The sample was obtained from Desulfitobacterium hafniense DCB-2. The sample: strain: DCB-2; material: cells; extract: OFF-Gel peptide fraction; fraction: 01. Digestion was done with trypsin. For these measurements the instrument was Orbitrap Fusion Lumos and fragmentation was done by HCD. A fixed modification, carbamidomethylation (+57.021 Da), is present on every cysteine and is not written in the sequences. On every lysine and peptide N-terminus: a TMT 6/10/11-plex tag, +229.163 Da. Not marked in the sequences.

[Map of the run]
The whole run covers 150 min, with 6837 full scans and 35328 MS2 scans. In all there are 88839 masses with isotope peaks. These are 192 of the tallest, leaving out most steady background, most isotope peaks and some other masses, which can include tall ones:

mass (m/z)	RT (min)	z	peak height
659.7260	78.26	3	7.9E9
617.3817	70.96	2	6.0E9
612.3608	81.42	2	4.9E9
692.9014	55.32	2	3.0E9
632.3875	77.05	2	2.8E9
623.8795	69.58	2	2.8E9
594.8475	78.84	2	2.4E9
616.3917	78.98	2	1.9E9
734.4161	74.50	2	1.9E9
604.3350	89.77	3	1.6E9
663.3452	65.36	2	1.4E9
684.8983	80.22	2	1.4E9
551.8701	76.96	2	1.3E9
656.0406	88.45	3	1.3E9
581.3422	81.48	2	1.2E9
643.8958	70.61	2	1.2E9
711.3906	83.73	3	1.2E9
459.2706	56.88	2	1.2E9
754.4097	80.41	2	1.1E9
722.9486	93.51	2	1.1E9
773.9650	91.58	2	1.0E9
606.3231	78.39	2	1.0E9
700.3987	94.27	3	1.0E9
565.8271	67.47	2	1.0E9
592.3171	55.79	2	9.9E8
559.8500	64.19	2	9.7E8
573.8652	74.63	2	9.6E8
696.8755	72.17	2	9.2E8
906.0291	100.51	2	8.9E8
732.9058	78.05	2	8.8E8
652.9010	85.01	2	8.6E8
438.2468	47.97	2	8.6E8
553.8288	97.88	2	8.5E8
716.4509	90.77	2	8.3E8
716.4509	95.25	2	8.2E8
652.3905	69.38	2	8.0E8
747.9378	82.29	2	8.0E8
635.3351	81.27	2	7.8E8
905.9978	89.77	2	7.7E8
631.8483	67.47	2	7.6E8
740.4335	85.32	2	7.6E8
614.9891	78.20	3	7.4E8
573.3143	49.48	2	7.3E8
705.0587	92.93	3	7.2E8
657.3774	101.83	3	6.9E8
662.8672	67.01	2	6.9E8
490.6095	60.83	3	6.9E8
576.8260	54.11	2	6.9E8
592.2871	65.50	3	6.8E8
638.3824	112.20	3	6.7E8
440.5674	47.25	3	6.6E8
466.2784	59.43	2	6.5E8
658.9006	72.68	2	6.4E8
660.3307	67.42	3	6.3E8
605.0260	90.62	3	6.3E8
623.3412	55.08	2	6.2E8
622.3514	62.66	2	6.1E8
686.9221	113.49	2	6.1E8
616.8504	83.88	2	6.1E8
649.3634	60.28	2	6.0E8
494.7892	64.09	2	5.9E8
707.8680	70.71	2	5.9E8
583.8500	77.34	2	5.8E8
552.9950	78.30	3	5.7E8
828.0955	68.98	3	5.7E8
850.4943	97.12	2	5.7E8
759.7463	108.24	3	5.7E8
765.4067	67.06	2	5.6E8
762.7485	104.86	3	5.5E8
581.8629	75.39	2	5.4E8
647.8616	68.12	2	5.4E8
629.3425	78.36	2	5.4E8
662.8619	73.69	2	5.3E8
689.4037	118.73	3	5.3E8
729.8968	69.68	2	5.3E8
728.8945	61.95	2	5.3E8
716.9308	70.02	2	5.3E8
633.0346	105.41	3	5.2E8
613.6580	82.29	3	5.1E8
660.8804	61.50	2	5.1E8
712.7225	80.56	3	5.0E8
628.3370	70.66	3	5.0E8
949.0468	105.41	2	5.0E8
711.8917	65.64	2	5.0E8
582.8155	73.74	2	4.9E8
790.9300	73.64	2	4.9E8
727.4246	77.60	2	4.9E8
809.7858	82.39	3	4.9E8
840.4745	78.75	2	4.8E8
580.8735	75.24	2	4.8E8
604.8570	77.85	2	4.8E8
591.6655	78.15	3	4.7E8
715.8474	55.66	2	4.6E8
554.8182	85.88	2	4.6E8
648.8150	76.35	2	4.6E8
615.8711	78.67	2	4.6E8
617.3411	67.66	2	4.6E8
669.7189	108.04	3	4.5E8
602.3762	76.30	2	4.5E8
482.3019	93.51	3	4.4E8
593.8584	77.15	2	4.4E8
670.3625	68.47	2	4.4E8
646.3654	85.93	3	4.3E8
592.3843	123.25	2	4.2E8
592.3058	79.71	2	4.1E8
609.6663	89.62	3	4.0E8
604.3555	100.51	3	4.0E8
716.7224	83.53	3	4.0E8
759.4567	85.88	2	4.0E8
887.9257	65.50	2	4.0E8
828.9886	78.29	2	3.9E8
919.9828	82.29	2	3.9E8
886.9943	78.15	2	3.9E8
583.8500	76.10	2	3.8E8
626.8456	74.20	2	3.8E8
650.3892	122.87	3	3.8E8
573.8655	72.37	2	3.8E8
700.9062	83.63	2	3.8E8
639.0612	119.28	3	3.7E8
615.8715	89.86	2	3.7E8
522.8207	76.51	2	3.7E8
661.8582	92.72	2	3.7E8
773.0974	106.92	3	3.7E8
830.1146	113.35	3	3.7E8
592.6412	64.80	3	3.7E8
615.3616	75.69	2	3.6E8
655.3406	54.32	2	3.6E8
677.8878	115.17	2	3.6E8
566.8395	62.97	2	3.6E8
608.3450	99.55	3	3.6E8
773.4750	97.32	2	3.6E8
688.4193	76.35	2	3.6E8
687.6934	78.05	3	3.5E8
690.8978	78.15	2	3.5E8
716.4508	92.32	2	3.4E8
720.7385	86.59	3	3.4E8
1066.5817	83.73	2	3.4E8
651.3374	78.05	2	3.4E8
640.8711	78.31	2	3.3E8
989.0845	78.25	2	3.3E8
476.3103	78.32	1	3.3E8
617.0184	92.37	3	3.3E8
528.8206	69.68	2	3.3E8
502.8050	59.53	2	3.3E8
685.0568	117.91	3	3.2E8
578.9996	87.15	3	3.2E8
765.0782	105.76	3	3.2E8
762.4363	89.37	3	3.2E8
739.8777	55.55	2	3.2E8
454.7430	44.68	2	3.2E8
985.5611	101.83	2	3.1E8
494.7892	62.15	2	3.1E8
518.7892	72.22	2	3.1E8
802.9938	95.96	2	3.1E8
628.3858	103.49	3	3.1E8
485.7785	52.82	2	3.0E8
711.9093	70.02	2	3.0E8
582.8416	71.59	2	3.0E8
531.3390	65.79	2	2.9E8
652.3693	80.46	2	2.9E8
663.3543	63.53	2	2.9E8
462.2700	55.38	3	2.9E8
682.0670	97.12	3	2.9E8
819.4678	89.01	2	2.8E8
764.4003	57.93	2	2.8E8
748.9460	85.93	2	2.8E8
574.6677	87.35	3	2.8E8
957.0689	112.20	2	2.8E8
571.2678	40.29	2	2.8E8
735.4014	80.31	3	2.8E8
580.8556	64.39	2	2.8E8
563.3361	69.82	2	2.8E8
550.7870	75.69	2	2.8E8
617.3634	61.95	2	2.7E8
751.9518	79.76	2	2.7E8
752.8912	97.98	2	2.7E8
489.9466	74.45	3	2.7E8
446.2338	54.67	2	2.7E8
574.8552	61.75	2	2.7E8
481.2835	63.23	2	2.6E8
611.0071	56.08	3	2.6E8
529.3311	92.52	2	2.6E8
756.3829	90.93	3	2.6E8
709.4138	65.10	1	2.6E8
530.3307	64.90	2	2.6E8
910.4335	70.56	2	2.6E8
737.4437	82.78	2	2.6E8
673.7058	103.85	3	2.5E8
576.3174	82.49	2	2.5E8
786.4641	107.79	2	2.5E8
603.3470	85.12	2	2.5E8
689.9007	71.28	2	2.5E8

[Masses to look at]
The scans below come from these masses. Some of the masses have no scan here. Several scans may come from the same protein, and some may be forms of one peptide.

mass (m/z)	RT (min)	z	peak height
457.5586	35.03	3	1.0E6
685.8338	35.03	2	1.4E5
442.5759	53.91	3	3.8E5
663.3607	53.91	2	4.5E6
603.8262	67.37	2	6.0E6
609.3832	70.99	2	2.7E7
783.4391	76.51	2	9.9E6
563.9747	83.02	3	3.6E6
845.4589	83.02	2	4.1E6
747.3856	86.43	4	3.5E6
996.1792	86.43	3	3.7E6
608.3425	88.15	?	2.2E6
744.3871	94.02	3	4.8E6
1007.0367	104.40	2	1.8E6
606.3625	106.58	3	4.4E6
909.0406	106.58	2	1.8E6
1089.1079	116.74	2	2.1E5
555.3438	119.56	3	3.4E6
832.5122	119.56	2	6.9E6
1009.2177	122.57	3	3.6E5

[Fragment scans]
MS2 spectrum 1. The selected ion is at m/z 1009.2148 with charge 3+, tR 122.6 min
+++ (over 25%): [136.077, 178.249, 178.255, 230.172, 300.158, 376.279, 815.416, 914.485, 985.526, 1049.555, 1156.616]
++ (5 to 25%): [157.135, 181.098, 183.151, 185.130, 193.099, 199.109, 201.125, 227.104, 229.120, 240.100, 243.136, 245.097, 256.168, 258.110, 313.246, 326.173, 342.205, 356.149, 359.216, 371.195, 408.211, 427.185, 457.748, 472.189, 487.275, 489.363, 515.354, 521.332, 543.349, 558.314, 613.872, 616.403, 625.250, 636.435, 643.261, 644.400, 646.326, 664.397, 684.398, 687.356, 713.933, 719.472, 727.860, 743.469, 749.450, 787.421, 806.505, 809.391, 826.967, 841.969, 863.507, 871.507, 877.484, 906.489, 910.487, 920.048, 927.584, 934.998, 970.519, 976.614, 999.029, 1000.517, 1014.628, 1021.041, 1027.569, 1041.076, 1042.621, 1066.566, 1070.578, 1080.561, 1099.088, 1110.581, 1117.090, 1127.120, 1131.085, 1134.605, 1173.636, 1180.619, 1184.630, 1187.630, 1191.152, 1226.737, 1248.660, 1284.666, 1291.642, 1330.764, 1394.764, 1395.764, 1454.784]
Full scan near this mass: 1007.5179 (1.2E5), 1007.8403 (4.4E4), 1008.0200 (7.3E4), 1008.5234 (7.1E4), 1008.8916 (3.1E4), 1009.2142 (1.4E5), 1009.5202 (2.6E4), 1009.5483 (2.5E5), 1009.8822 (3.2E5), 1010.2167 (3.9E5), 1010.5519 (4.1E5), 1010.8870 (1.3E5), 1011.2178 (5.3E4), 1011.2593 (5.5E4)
Top hit: EQAEQVLEQLGIPM(ox)SSAVSM(ox)FLK (confidence 99%)
From: Addiction module antitoxin, RelB/DinJ family (Dhaf_3445, B8FPN1)
Fragment assignments: 376.279: y1, 489.363: y2, 636.435: y3, 359.216: b1, 487.275: b2, 558.314: b3, 687.356: b4, 815.416: b5, 914.485: b6, 1027.569: b7, 1156.616: b8, 1284.666: b9, 1454.784: b11, 719.472: y4-CH4SO, 806.505: y5-CH4SO, 976.614: y7-CH4SO, 1394.764: y11-CH4SO, 787.421: a5, 230.172: whole tag, 1395.764: y11-CH4SO 13C

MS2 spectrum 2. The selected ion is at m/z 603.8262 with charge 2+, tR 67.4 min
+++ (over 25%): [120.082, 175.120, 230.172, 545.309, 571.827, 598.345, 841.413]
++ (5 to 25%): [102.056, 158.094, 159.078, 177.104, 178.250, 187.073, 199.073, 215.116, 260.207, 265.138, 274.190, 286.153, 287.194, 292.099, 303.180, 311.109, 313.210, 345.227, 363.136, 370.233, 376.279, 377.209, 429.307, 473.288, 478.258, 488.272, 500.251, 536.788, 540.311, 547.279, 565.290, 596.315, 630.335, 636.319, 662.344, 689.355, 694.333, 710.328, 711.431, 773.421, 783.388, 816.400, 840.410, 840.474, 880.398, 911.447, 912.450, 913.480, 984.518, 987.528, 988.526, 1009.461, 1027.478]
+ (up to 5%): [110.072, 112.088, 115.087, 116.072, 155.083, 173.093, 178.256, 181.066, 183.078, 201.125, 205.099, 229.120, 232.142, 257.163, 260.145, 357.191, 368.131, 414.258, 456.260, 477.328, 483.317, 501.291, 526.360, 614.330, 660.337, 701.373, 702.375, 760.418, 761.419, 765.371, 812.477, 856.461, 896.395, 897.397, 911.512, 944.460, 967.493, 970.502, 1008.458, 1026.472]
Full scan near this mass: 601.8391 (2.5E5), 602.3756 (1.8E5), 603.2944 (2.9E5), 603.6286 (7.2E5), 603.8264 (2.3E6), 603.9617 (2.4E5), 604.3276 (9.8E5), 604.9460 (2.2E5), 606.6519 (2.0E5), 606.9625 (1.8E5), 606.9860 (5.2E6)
Top hit: GM(ox)LDIEAGR (confidence 99%)
From: Addiction module antitoxin, RelB/DinJ family (Dhaf_3445, B8FPN1)
Fragment assignments: 175.120: y1, 232.142: y2, 303.180: y3, 545.309: y5, 660.337: y6, 773.421: y7, 287.194: b1, 662.344: b4, 158.094: y1-NH3, 215.116: y2-NH3, 286.153: y3-NH3, 856.461: y8-CH4SO, 370.233: b2-CH4SO, 483.317: b3-CH4SO, 598.345: b4-CH4SO, 711.431: b5-CH4SO, 840.474: b6-CH4SO, 911.512: b7-CH4SO, 571.827: parent-CH4SO 2+, 102.056: E immonium, 112.088: R-NH3 immonium, 230.172: whole tag

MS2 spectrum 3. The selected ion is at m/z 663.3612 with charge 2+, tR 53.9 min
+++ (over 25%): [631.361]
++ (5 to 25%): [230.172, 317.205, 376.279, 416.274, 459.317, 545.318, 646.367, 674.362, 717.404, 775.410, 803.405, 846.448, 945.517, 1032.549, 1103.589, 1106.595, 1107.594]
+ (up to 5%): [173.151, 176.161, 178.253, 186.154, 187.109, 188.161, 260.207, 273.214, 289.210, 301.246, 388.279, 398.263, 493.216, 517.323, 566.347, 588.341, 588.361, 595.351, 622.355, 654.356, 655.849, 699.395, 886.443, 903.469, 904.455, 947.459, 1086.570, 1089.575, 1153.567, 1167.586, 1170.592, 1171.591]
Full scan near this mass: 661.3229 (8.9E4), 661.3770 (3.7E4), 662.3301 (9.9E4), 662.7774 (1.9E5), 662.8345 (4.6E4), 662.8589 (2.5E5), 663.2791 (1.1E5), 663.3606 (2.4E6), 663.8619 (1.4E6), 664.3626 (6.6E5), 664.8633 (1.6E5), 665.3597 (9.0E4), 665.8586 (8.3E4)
Top hit: SVEEEM(ox)K (confidence 99%)
From: Addiction module antitoxin, RelB/DinJ family (Dhaf_3445, B8FPN1)
Fragment assignments: 376.279: y1, 317.205: b1, 416.274: b2, 545.318: b3, 674.362: b4, 803.405: b5, 459.317: y2-CH4SO, 588.361: y3-CH4SO, 717.404: y4-CH4SO, 846.448: y5-CH4SO, 945.517: y6-CH4SO, 398.263: b2-H2O, 886.443: b6-CH4SO, 289.210: a1, 388.279: a2, 517.323: a3, 646.367: a4, 775.410: a5, 631.361: parent-CH4SO 2+, 654.356: parent-H2O 2+, 230.172: whole tag

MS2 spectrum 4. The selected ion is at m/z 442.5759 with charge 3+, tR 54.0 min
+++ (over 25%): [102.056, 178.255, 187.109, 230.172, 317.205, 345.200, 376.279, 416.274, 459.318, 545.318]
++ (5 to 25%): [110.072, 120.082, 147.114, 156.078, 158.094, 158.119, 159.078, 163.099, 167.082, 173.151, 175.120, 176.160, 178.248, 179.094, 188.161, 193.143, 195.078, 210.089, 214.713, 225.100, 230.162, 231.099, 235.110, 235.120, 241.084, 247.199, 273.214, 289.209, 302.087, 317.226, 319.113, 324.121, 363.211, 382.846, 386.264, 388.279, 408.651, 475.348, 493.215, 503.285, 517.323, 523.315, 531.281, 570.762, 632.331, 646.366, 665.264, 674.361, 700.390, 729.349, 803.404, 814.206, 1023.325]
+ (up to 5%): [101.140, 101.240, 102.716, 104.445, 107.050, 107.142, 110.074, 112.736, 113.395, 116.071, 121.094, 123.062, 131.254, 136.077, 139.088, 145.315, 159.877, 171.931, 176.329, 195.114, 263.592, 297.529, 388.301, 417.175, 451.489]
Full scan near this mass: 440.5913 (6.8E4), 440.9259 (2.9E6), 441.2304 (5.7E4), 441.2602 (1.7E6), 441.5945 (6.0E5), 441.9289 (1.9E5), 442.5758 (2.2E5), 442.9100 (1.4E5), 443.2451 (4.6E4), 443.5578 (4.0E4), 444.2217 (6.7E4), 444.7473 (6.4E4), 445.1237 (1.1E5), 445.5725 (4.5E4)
The same neutral mass as scan 3, in a different charge state and at about the same time. Recurring here: scan 3's b1, b2, b3, b4, b5 and y1.
Top hit: SVEEEM(ox)K (confidence 99%)
From: Addiction module antitoxin, RelB/DinJ family (Dhaf_3445, B8FPN1)
Fragment assignments: 376.279: y1, 523.315: y2, 317.205: b1, 416.274: b2, 545.318: b3, 674.361: b4, 803.404: b5, 459.318: y2-CH4SO, 289.209: a1, 388.279: a2, 517.323: a3, 646.366: a4, 102.056: E immonium, 230.172: whole tag

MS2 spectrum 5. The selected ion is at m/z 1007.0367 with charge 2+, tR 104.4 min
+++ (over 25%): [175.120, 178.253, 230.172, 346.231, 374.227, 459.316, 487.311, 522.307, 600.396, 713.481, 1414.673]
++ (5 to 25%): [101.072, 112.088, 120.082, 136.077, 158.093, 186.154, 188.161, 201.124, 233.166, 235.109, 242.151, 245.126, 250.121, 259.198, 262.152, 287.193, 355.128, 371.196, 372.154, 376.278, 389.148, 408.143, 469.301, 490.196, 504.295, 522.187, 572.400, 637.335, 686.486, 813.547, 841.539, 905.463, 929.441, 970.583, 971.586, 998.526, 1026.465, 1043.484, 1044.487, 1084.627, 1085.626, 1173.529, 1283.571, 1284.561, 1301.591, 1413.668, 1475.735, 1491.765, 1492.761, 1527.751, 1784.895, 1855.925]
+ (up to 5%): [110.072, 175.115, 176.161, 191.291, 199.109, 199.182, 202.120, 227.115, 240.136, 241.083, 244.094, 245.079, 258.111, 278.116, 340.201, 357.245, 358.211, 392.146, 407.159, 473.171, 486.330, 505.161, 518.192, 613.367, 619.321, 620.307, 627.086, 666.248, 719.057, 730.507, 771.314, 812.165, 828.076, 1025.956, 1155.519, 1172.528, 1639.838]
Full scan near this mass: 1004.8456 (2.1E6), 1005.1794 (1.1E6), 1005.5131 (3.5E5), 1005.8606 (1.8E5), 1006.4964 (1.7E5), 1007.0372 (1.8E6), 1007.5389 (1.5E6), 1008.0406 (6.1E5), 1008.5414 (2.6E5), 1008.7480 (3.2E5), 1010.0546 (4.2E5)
Top hit: GSLILQENYEDFISR (confidence 99%)
From: ABC transporter related (Dhaf_4732, B8FYX5)
Fragment assignments: 175.120: y1, 262.152: y2, 522.307: y4, 637.335: y5, 929.441: y7, 1043.484: y8, 1172.528: y9, 1413.668: y11, 1639.838: y13, 287.193: b1, 374.227: b2, 487.311: b3, 600.396: b4, 713.481: b5, 841.539: b6, 970.583: b7, 1084.627: b8, 1491.765: b11, 158.093: y1-NH3, 245.126: y2-NH3, 358.211: y3-NH3, 504.295: y4-H2O, 619.321: y5-H2O, 620.307: y5-NH3, 1026.465: y8-NH3, 1283.571: y10-NH3, 469.301: b3-H2O, 259.198: a1, 346.231: a2, 459.316: a3, 572.400: a4, 813.547: a6, 998.526: parent-NH3 2+, 201.124: int SL, 242.151: int LQ, 244.094: int EN, 245.079: int ED, 250.121: int NY-CO, 258.111: int QE, 278.116: int NY, 371.196: int LQE, 372.154: int QEN, 389.148: int ENY-H2O, 392.146: int EDF, 407.159: int ENY, 408.143: int YED, 522.187: int NYED, 101.072: Q immonium, 112.088: R-NH3 immonium, 120.082: F immonium, 136.077: Y immonium, 230.172: whole tag, 1044.487: y8 13C, 1492.761: b11 13C

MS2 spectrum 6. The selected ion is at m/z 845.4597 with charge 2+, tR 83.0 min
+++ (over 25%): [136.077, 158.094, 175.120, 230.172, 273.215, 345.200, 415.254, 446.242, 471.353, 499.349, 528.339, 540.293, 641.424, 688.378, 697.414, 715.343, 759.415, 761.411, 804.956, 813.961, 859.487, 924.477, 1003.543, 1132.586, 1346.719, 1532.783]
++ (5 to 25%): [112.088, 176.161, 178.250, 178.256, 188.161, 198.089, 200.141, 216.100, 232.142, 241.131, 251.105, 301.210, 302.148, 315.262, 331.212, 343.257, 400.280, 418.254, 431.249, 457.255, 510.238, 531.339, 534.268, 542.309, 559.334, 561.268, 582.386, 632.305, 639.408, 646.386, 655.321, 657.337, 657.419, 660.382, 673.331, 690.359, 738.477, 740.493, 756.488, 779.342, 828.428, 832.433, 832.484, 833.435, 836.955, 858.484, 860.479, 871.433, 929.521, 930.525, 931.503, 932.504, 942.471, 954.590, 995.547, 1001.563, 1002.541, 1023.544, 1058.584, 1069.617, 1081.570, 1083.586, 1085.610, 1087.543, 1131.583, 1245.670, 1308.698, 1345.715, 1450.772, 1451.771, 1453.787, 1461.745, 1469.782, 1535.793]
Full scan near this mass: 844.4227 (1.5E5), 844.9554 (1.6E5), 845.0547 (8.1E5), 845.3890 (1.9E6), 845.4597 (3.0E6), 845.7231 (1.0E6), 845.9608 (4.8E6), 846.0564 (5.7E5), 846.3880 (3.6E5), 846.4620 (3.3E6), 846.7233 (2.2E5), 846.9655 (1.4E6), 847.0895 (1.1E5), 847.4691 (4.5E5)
Top hit: DTIEAVAAGVSQSGR (confidence 99%)
From: Methyl-accepting chemotaxis sensory transducer (Dhaf_4516, B8FWL9)
Fragment assignments: 175.120: y1, 232.142: y2, 534.268: y5, 690.359: y7, 832.433: y9, 931.503: y10, 1002.541: y11, 1131.583: y12, 1345.715: y14, 345.200: b1, 559.334: b3, 688.378: b4, 759.415: b5, 858.484: b6, 929.521: b7, 158.094: y1-NH3, 302.148: y3-NH3, 673.331: y7-NH3, 418.254: a2, 531.339: a3, 660.382: a4, 112.088: R-NH3 immonium, 230.172: whole tag, 833.435: y9 13C, 930.525: b7 13C

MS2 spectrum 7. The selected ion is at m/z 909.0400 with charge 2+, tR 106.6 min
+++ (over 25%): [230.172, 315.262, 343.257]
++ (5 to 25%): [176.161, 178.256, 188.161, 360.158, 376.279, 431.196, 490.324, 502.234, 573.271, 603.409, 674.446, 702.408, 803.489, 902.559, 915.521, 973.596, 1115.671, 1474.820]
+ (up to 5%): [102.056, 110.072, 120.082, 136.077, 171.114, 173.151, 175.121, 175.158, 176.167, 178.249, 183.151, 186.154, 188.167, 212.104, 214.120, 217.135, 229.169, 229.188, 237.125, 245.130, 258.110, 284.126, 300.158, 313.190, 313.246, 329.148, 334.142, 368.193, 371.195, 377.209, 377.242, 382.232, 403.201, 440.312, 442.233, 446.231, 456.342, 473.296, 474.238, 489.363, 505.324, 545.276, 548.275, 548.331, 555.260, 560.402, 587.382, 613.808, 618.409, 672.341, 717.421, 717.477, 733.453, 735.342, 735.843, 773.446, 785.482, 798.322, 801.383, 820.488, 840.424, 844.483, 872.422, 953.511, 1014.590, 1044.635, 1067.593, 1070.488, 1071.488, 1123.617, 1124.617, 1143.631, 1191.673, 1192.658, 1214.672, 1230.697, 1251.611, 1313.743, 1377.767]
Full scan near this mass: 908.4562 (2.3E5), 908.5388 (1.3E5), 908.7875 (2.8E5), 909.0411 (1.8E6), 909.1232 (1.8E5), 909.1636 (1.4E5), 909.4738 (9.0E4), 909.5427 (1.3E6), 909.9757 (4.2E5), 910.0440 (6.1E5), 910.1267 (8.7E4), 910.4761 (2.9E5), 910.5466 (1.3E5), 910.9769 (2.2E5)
Top hit: IPFDAAAVEAINK (confidence 99%)
From: Cobyrinic acid ac-diamide synthase (Dhaf_1984, B8FRA9)
Fragment assignments: 376.279: y1, 490.324: y2, 603.409: y3, 674.446: y4, 803.489: y5, 902.559: y6, 973.596: y7, 1044.635: y8, 1115.671: y9, 1230.697: y10, 1377.767: y11, 1474.820: y12, 343.257: b1, 440.312: b2, 587.382: b3, 702.408: b4, 773.446: b5, 844.483: b6, 915.521: b7, 1014.590: b8, 1143.631: b9, 1214.672: b10, 473.296: y2-NH3, 785.482: y5-H2O, 315.262: a1, 171.114: int AV, 214.120: int AAA, 217.135: int PF-CO, 245.130: int PF, 258.110: int DAA, 300.158: int AVE, 313.190: int AAAV, 329.148: int DAAA, 334.142: int FDA, 360.158: int PFD, 371.195: int AAVE, 431.196: int PFDA, 502.234: int PFDAA, 573.271: int PFDAAA, 102.056: E immonium, 120.082: F immonium, 230.172: whole tag

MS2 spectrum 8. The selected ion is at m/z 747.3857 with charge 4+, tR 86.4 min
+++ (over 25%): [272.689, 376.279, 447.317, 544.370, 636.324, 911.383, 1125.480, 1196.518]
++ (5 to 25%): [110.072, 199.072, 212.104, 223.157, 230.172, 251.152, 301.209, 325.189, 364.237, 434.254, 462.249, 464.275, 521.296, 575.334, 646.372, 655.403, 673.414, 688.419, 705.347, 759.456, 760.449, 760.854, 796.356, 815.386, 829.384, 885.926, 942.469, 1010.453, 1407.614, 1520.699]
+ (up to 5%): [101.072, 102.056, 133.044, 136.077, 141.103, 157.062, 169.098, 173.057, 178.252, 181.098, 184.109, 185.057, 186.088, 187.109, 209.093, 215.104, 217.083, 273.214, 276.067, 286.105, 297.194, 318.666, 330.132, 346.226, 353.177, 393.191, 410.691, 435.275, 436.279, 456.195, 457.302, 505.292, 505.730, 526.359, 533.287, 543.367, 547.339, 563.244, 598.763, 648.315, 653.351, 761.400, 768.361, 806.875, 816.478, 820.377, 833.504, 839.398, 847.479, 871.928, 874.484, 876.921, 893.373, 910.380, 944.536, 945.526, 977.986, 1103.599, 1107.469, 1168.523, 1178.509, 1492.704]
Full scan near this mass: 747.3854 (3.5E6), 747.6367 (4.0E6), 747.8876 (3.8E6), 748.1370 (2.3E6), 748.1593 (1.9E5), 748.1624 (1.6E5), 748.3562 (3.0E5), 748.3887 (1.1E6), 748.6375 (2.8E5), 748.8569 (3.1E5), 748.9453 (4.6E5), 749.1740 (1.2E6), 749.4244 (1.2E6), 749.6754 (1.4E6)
Top hit: AYGDCDVDAPNLHLIAGQSSEPAK (confidence 99%)
From: Cobyrinic acid ac-diamide synthase (Dhaf_1984, B8FRA9)
Fragment assignments: 376.279: y1, 447.317: y2, 544.370: y3, 272.689: y3 2+, 673.414: y4, 760.449: y5, 847.479: y6, 1103.599: y9, 301.209: b1, 464.275: b2, 521.296: b3, 636.324: b4, 796.356: b5, 911.383: b6, 1010.453: b7, 1125.480: b8, 1196.518: b9, 1407.614: b11, 1520.699: b12, 829.384: b13 2+, 885.926: b14 2+, 942.469: b15 2+, 977.986: b16 2+, 526.359: y3-H2O, 655.403: y4-H2O, 893.373: b6-H2O, 1107.469: b8-H2O, 1178.509: b9-H2O, 820.377: b13-H2O 2+, 876.921: b14-H2O 2+, 273.214: a1, 436.279: a2, 768.361: a5, 1168.523: a9, 1492.704: a12, 141.103: int AP-CO, 169.098: int AP, 173.057: int GD, 184.109: int PN-CO, 186.088: int GQ, 187.109: int DV-CO, 199.072: int SE-H2O, 212.104: int PN, 215.104: int DV, 217.083: int SE, 223.157: int LH-CO, 251.152: int LH, 276.067: int DC, 325.189: int PNL, 330.132: int DVD, 364.237: int LHL, 435.275: int HLIA, 462.249: int PNLH, 575.334: int PNLHL, 688.419: int PNLHLI, 101.072: Q immonium, 102.056: E immonium, 110.072: H immonium, 133.044: C(cam) immonium, 136.077: Y immonium, 230.172: whole tag

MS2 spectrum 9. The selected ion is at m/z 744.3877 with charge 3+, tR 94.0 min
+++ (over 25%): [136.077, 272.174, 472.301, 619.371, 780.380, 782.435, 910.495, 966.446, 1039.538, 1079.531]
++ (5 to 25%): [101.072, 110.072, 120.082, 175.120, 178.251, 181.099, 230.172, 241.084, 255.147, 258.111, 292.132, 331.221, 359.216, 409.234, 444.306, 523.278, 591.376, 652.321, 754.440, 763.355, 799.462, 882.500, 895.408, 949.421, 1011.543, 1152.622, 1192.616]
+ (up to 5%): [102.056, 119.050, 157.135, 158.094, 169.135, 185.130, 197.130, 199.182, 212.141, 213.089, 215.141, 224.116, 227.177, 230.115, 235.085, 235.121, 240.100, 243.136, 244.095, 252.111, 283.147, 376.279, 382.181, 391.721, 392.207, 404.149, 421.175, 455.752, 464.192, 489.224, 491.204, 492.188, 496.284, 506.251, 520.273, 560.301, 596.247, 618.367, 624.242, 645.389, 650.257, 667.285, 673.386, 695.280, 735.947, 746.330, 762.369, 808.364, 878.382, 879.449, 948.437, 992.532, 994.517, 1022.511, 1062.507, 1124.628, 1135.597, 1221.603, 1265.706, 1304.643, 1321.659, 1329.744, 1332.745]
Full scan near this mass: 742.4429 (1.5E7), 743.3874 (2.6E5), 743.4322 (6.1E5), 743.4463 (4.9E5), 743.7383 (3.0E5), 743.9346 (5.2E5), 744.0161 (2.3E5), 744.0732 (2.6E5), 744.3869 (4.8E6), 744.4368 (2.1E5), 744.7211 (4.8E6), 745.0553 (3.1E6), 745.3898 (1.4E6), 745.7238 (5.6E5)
Top hit: EIFYQELLADQENHPR (confidence 99%)
From: ABC transporter related (Dhaf_4732, B8FYX5)
Fragment assignments: 175.120: y1, 272.174: y2, 409.234: y3, 523.278: y4, 652.321: y5, 780.380: y6, 895.408: y7, 966.446: y8, 1079.531: y9, 1192.616: y10, 1321.659: y11, 359.216: b1, 472.301: b2, 619.371: b3, 782.435: b4, 910.495: b5, 1039.538: b6, 1152.622: b7, 1265.706: b8, 158.094: y1-NH3, 255.147: y2-NH3, 392.207: y3-NH3, 506.251: y4-NH3, 762.369: y6-H2O, 763.355: y6-NH3, 382.181: y6-NH3 2+, 878.382: y7-NH3, 948.437: y8-H2O, 949.421: y8-NH3, 1062.507: y9-NH3, 1304.643: y11-NH3, 1022.511: b6-NH3, 1135.597: b7-NH3, 331.221: a1, 444.306: a2, 591.376: a3, 754.440: a4, 882.500: a5, 1011.543: a6, 1124.628: a7, 157.135: int LA-CO, 185.130: int LA, 199.182: int LL-CO, 215.141: int EL-CO, 224.116: int NH-CO, 227.177: int LL, 230.115: int QE-CO, 235.121: int HP, 240.100: int QE-H2O, 243.136: int EL, 244.095: int DQ, 252.111: int NH, 258.111: int QE, 292.132: int YQ, 421.175: int YQE, 101.072: Q immonium, 102.056: E immonium, 110.072: H immonium, 120.082: F immonium, 136.077: Y immonium, 230.172: whole tag

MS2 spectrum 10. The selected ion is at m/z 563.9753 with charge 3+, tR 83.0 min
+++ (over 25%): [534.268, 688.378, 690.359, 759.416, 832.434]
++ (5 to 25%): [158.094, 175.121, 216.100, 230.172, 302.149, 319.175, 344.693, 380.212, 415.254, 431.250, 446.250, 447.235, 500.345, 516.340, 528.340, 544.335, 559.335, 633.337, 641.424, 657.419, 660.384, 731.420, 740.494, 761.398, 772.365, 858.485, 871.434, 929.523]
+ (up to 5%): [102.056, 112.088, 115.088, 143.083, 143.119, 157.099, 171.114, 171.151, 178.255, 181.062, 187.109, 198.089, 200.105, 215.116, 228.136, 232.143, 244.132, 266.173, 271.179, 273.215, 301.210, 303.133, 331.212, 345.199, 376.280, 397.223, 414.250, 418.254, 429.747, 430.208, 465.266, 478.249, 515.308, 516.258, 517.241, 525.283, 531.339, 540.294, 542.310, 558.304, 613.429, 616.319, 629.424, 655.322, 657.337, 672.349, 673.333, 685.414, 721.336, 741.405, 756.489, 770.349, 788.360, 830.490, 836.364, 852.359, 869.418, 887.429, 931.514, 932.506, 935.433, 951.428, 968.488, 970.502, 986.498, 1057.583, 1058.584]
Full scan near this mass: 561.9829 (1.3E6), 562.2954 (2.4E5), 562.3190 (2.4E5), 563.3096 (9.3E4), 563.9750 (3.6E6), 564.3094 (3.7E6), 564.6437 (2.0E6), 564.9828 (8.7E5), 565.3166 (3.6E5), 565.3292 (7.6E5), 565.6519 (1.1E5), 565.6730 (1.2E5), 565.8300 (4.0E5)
The same neutral mass as scan 6, in a different charge state and at about the same time. Shared peaks include that scan's b5, b6, b7, y1, y2, y5, y7 and y9.
Top hit: DTIEAVAAGVSQSGR (confidence 99%)
From: Methyl-accepting chemotaxis sensory transducer (Dhaf_4516, B8FWL9)
Fragment assignments: 175.121: y1, 232.143: y2, 319.175: y3, 447.235: y4, 534.268: y5, 633.337: y6, 690.359: y7, 761.398: y8, 832.434: y9, 345.199: b1, 446.250: b2, 559.335: b3, 688.378: b4, 759.416: b5, 858.485: b6, 929.523: b7, 1057.583: b9, 158.094: y1-NH3, 215.116: y2-NH3, 302.149: y3-NH3, 430.208: y4-NH3, 516.258: y5-H2O, 517.241: y5-NH3, 672.349: y7-H2O, 673.333: y7-NH3, 741.405: b5-H2O, 418.254: a2, 531.339: a3, 660.384: a4, 731.420: a5, 830.490: a6, 558.304: parent-NH3 3+, 115.088: int AA-CO, 143.083: int AA, 143.119: int AV-CO, 157.099: int GV, 171.114: int AV, 187.109: int VS, 198.089: int SQ-H2O, 200.105: int AAG, 216.100: int SQ, 228.136: int AGV, 244.132: int GVS, 303.133: int SQS, 102.056: E immonium, 112.088: R-NH3 immonium, 230.172: whole tag, 1058.584: b9 13C

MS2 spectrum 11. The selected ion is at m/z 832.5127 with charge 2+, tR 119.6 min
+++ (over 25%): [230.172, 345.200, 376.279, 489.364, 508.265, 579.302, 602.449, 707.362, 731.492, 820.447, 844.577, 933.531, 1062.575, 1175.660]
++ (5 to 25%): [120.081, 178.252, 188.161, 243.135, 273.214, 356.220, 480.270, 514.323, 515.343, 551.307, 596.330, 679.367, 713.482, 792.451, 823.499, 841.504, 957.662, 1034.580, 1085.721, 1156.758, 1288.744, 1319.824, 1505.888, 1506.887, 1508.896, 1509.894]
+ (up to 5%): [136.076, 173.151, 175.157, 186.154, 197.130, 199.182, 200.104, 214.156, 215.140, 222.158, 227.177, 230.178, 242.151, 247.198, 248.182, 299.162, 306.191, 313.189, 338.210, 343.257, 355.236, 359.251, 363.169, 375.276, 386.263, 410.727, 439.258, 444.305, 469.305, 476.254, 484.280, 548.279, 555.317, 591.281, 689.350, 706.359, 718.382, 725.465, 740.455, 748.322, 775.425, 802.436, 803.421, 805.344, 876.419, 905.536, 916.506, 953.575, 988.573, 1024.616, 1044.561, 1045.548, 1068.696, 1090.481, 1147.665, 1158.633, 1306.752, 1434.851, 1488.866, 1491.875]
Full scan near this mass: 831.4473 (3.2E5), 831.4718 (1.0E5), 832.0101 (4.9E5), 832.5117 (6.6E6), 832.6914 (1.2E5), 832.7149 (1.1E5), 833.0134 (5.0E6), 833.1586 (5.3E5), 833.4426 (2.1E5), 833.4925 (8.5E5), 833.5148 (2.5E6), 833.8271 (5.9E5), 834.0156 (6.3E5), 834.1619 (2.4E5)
Top hit: DYAQLIELIK (confidence 99%)
From: Periplasmic solute binding protein (Dhaf_2998, B8FYU8)
Fragment assignments: 376.279: y1, 489.364: y2, 602.449: y3, 731.492: y4, 844.577: y5, 957.662: y6, 1085.721: y7, 1156.758: y8, 1319.824: y9, 345.200: b1, 508.265: b2, 579.302: b3, 707.362: b4, 820.447: b5, 933.531: b6, 1062.575: b7, 1175.660: b8, 1288.744: b9, 359.251: y1-NH3, 713.482: y4-H2O, 1068.696: y7-NH3, 689.350: b4-H2O, 802.436: b5-H2O, 803.421: b5-NH3, 916.506: b6-NH3, 1044.561: b7-H2O, 1045.548: b7-NH3, 1158.633: b8-NH3, 480.270: a2, 551.307: a3, 679.367: a4, 792.451: a5, 905.536: a6, 1034.580: a7, 1147.665: a8, 823.499: parent-H2O 2+, 199.182: int LI-CO, 200.104: int AQ, 214.156: int QL-CO, 215.140: int IE-CO, 227.177: int LI, 242.151: int QL, 243.135: int IE, 313.189: int AQL, 338.210: int LIE-H2O, 355.236: int QLI, 356.220: int LIE, 363.169: int YAQ, 469.305: int LIEL, 476.254: int YAQL, 484.280: int QLIE, 136.076: Y immonium, 230.172: whole tag

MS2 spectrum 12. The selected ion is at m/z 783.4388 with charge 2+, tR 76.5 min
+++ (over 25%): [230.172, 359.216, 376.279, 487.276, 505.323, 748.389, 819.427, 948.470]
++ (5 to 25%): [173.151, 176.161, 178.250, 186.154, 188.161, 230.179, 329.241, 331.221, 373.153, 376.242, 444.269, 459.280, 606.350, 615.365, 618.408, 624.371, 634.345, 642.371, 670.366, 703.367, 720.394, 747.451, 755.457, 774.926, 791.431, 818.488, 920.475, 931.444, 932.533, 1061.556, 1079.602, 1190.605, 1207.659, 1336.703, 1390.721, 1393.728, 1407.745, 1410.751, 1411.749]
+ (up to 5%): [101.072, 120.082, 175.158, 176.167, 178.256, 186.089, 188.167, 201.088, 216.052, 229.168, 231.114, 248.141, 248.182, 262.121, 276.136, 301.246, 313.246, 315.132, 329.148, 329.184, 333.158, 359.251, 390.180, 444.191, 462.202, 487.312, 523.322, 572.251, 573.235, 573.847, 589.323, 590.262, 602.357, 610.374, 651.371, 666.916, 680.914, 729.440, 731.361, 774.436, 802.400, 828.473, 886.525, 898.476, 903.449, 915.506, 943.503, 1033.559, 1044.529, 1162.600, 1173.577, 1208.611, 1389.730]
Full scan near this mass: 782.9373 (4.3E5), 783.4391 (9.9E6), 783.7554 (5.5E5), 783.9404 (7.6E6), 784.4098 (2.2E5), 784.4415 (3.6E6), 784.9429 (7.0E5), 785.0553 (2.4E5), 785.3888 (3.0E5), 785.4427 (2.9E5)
Top hit: EQFNAEIEK (confidence 99%)
From: Addiction module antitoxin, RelB/DinJ family (Dhaf_3445, B8FPN1)
Fragment assignments: 376.279: y1, 505.323: y2, 618.408: y3, 747.451: y4, 818.488: y5, 932.533: y6, 1079.602: y7, 1207.659: y8, 359.216: b1, 487.276: b2, 634.345: b3, 748.389: b4, 819.427: b5, 948.470: b6, 1061.556: b7, 1190.605: b8, 359.251: y1-NH3, 487.312: y2-H2O, 729.440: y4-H2O, 915.506: y6-NH3, 731.361: b4-NH3, 802.400: b5-NH3, 931.444: b6-NH3, 1044.529: b7-NH3, 1173.577: b8-NH3, 331.221: a1, 459.280: a2, 606.350: a3, 720.394: a4, 791.431: a5, 920.475: a6, 1033.559: a7, 1162.600: a8, 774.436: parent-H2O 2+, 774.926: parent-NH3 2+, 186.089: int NA, 201.088: int AE, 248.141: int QF-CO, 262.121: int FN, 276.136: int QF, 315.132: int NAE, 333.158: int FNA, 390.180: int QFN, 462.202: int FNAE, 101.072: Q immonium, 120.082: F immonium, 230.172: whole tag

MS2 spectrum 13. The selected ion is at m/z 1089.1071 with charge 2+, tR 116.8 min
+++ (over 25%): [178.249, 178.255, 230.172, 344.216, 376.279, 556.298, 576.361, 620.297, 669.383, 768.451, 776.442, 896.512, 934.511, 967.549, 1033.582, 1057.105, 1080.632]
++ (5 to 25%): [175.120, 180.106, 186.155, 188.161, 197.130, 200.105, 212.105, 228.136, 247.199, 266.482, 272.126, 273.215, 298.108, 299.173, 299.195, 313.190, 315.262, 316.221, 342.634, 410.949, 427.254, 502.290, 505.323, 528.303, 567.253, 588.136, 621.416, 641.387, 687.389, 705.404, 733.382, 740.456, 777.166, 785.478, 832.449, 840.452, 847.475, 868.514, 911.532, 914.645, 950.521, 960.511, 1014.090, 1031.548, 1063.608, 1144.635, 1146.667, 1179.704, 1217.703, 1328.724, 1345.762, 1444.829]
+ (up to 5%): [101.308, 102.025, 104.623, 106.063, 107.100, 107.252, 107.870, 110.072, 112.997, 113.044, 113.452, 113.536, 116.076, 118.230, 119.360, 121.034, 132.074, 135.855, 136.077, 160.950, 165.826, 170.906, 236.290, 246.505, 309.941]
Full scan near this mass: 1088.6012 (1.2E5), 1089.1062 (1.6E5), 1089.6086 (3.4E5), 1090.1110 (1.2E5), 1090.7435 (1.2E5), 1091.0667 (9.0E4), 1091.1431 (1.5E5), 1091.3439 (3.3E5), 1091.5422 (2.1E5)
Top hit: none found

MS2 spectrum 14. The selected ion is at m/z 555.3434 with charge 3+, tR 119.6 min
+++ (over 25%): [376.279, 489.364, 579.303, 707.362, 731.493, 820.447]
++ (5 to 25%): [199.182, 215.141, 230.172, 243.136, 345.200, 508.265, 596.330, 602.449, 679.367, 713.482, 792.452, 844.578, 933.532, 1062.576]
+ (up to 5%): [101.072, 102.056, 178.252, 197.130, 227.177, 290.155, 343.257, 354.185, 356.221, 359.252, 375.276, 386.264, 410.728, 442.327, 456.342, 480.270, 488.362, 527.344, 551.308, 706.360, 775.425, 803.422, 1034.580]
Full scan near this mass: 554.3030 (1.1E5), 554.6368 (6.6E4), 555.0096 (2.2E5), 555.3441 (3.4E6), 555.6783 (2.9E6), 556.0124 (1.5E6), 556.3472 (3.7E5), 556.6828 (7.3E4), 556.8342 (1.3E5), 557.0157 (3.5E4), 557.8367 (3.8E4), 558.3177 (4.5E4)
Same neutral mass as scan 11, in a different charge state and at about the same time. Recurring here: scan 11's b5, b6, b7, y1, y2, y3, y4 and y5.
Top hit: DYAQLIELIK (confidence 99%)
From: Periplasmic solute binding protein (Dhaf_2998, B8FYU8)
Fragment assignments: 376.279: y1, 489.364: y2, 602.449: y3, 731.493: y4, 844.578: y5, 345.200: b1, 508.265: b2, 579.303: b3, 707.362: b4, 820.447: b5, 933.532: b6, 1062.576: b7, 359.252: y1-NH3, 713.482: y4-H2O, 803.422: b5-NH3, 480.270: a2, 551.308: a3, 679.367: a4, 792.452: a5, 1034.580: a7, 199.182: int LI-CO, 215.141: int IE-CO, 227.177: int LI, 243.136: int IE, 356.221: int LIE, 101.072: Q immonium, 102.056: E immonium, 230.172: whole tag

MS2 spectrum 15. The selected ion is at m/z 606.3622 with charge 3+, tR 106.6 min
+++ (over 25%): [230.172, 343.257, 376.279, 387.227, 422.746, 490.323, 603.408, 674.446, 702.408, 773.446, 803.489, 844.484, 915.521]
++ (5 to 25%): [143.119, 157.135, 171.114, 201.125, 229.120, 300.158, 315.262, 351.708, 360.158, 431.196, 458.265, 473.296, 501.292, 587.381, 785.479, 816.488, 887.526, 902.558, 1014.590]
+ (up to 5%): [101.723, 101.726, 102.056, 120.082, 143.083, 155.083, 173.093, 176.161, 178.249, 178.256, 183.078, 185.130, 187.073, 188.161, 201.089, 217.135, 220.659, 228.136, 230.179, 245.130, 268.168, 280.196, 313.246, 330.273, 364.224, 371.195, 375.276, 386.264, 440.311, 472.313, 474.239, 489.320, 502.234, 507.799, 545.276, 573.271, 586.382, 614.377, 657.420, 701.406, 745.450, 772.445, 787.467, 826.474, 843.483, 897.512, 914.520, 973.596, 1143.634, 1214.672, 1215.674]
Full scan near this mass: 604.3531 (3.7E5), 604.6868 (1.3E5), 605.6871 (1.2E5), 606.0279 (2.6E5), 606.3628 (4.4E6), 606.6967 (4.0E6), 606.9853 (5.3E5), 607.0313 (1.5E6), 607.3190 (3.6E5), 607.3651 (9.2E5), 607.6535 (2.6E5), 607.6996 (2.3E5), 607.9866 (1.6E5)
Same neutral mass as scan 7, in a different charge state and at about the same time. Recurring here: scan 7's b10, y1, y2, y3, y4, y5, y6 and y7.
Top hit: IPFDAAAVEAINK (confidence 99%)
From: Cobyrinic acid ac-diamide synthase (Dhaf_1984, B8FRA9)
Fragment assignments: 376.279: y1, 490.323: y2, 603.408: y3, 674.446: y4, 803.489: y5, 902.558: y6, 973.596: y7, 343.257: b1, 440.311: b2, 587.381: b3, 702.408: b4, 773.446: b5, 844.484: b6, 915.521: b7, 1014.590: b8, 1143.634: b9, 1214.672: b10, 472.313: y2-H2O, 473.296: y2-NH3, 586.382: y3-NH3, 657.420: y4-NH3, 785.479: y5-H2O, 826.474: b6-H2O, 897.512: b7-H2O, 315.262: a1, 745.450: a5, 816.488: a6, 887.526: a7, 143.083: int AA, 143.119: int AV-CO, 157.135: int AI-CO, 171.114: int AV, 173.093: int EA-CO, 183.078: int EA-H2O, 185.130: int AI, 187.073: int DA, 201.089: int EA, 201.125: int VE-CO, 217.135: int PF-CO, 228.136: int IN, 229.120: int VE, 245.130: int PF, 300.158: int AVE, 360.158: int PFD, 371.195: int AAVE, 431.196: int PFDA, 502.234: int PFDAA, 573.271: int PFDAAA, 102.056: E immonium, 120.082: F immonium, 230.172: whole tag, 1215.674: b10 13C

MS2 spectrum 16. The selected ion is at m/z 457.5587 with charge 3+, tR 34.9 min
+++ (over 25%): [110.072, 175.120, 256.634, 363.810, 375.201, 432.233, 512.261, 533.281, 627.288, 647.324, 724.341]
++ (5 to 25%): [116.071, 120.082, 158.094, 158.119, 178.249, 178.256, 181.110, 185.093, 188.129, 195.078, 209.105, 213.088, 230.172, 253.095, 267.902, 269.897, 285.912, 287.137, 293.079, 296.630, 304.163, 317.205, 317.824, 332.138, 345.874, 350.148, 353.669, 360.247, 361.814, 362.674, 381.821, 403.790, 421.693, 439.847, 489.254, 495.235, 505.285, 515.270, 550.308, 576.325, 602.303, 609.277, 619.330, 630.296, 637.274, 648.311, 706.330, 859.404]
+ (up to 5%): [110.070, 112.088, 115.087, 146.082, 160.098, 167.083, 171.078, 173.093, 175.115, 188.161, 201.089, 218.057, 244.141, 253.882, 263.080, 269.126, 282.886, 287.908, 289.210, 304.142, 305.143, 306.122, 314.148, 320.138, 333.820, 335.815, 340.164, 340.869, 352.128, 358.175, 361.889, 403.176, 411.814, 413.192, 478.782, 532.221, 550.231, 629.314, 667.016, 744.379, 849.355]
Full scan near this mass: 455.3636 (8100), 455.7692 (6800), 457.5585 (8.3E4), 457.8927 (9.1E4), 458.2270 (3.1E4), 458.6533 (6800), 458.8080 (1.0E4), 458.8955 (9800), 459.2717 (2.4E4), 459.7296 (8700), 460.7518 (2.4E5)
Top hit: SDTNPDHAER (confidence 99%)
From: Cobyrinic acid ac-diamide synthase (Dhaf_1984, B8FRA9)
Fragment assignments: 175.120: y1, 304.163: y2, 375.201: y3, 512.261: y4, 256.634: y4 2+, 627.288: y5, 314.148: y5 2+, 724.341: y6, 362.674: y6 2+, 317.205: b1, 432.233: b2, 533.281: b3, 647.324: b4, 744.379: b5, 859.404: b6, 158.094: y1-NH3, 287.137: y2-NH3, 358.175: y3-NH3, 495.235: y4-NH3, 609.277: y5-H2O, 305.143: y5-H2O 2+, 706.330: y6-H2O, 353.669: y6-H2O 2+, 515.270: b3-H2O, 629.314: b4-H2O, 630.296: b4-NH3, 289.210: a1, 505.285: a3, 619.330: a4, 173.093: int AE-CO, 181.110: int HA-CO, 185.093: int PD-CO, 201.089: int AE, 209.105: int HA, 213.088: int PD, 253.095: int DH, 350.148: int PDH, 550.231: int PDHAE, 110.072: H immonium, 112.088: R-NH3 immonium, 230.172: whole tag

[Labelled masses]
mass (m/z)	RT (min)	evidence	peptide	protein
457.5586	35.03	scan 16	SDTNPDHAER	Cobyrinic acid ac-diamide synthase (B8FRA9)
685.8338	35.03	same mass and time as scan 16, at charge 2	SDTNPDHAER	Cobyrinic acid ac-diamide synthase (B8FRA9)
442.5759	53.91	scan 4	SVEEEM(ox)K	Addiction module antitoxin, RelB/DinJ family (B8FPN1)
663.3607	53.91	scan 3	SVEEEM(ox)K	Addiction module antitoxin, RelB/DinJ family (B8FPN1)
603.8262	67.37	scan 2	GM(ox)LDIEAGR	Addiction module antitoxin, RelB/DinJ family (B8FPN1)
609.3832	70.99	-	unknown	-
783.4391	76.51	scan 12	EQFNAEIEK	Addiction module antitoxin, RelB/DinJ family (B8FPN1)
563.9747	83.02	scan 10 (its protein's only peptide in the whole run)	DTIEAVAAGVSQSGR	Methyl-accepting chemotaxis sensory transducer (B8FWL9) (rests on one peptide)
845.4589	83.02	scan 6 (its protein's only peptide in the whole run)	DTIEAVAAGVSQSGR	Methyl-accepting chemotaxis sensory transducer (B8FWL9) (rests on one peptide)
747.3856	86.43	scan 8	AYGDCDVDAPNLHLIAGQSSEPAK	Cobyrinic acid ac-diamide synthase (B8FRA9)
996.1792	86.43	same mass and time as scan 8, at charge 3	AYGDCDVDAPNLHLIAGQSSEPAK	Cobyrinic acid ac-diamide synthase (B8FRA9)
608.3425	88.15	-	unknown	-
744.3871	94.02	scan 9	EIFYQELLADQENHPR	ABC transporter related (B8FYX5)
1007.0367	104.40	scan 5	GSLILQENYEDFISR	ABC transporter related (B8FYX5)
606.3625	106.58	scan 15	IPFDAAAVEAINK	Cobyrinic acid ac-diamide synthase (B8FRA9)
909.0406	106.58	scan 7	IPFDAAAVEAINK	Cobyrinic acid ac-diamide synthase (B8FRA9)
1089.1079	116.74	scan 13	unknown	-
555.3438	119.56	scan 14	DYAQLIELIK	Periplasmic solute binding protein (B8FYU8)
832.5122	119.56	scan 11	DYAQLIELIK	Periplasmic solute binding protein (B8FYU8)
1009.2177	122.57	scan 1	EQAEQVLEQLGIPM(ox)SSAVSM(ox)FLK	Addiction module antitoxin, RelB/DinJ family (B8FPN1)

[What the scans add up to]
- Scans 1, 2, 3, 4 and 12: 4 peptides of Addiction module antitoxin, RelB/DinJ family (Dhaf_3445, B8FPN1). These scans cover residues 17-39, 67-84 and 90-96 of its 101 residues.
- Scans 5 and 9: 2 peptides of ABC transporter related (Dhaf_4732, B8FYX5). These scans cover residues 166-181 and 206-220 of its 290 residues.
- Scans 7, 8, 15 and 16: 3 peptides of Cobyrinic acid ac-diamide synthase (Dhaf_1984, B8FRA9). These scans cover residues 30-53, 222-231 and 247-259 of its 287 residues.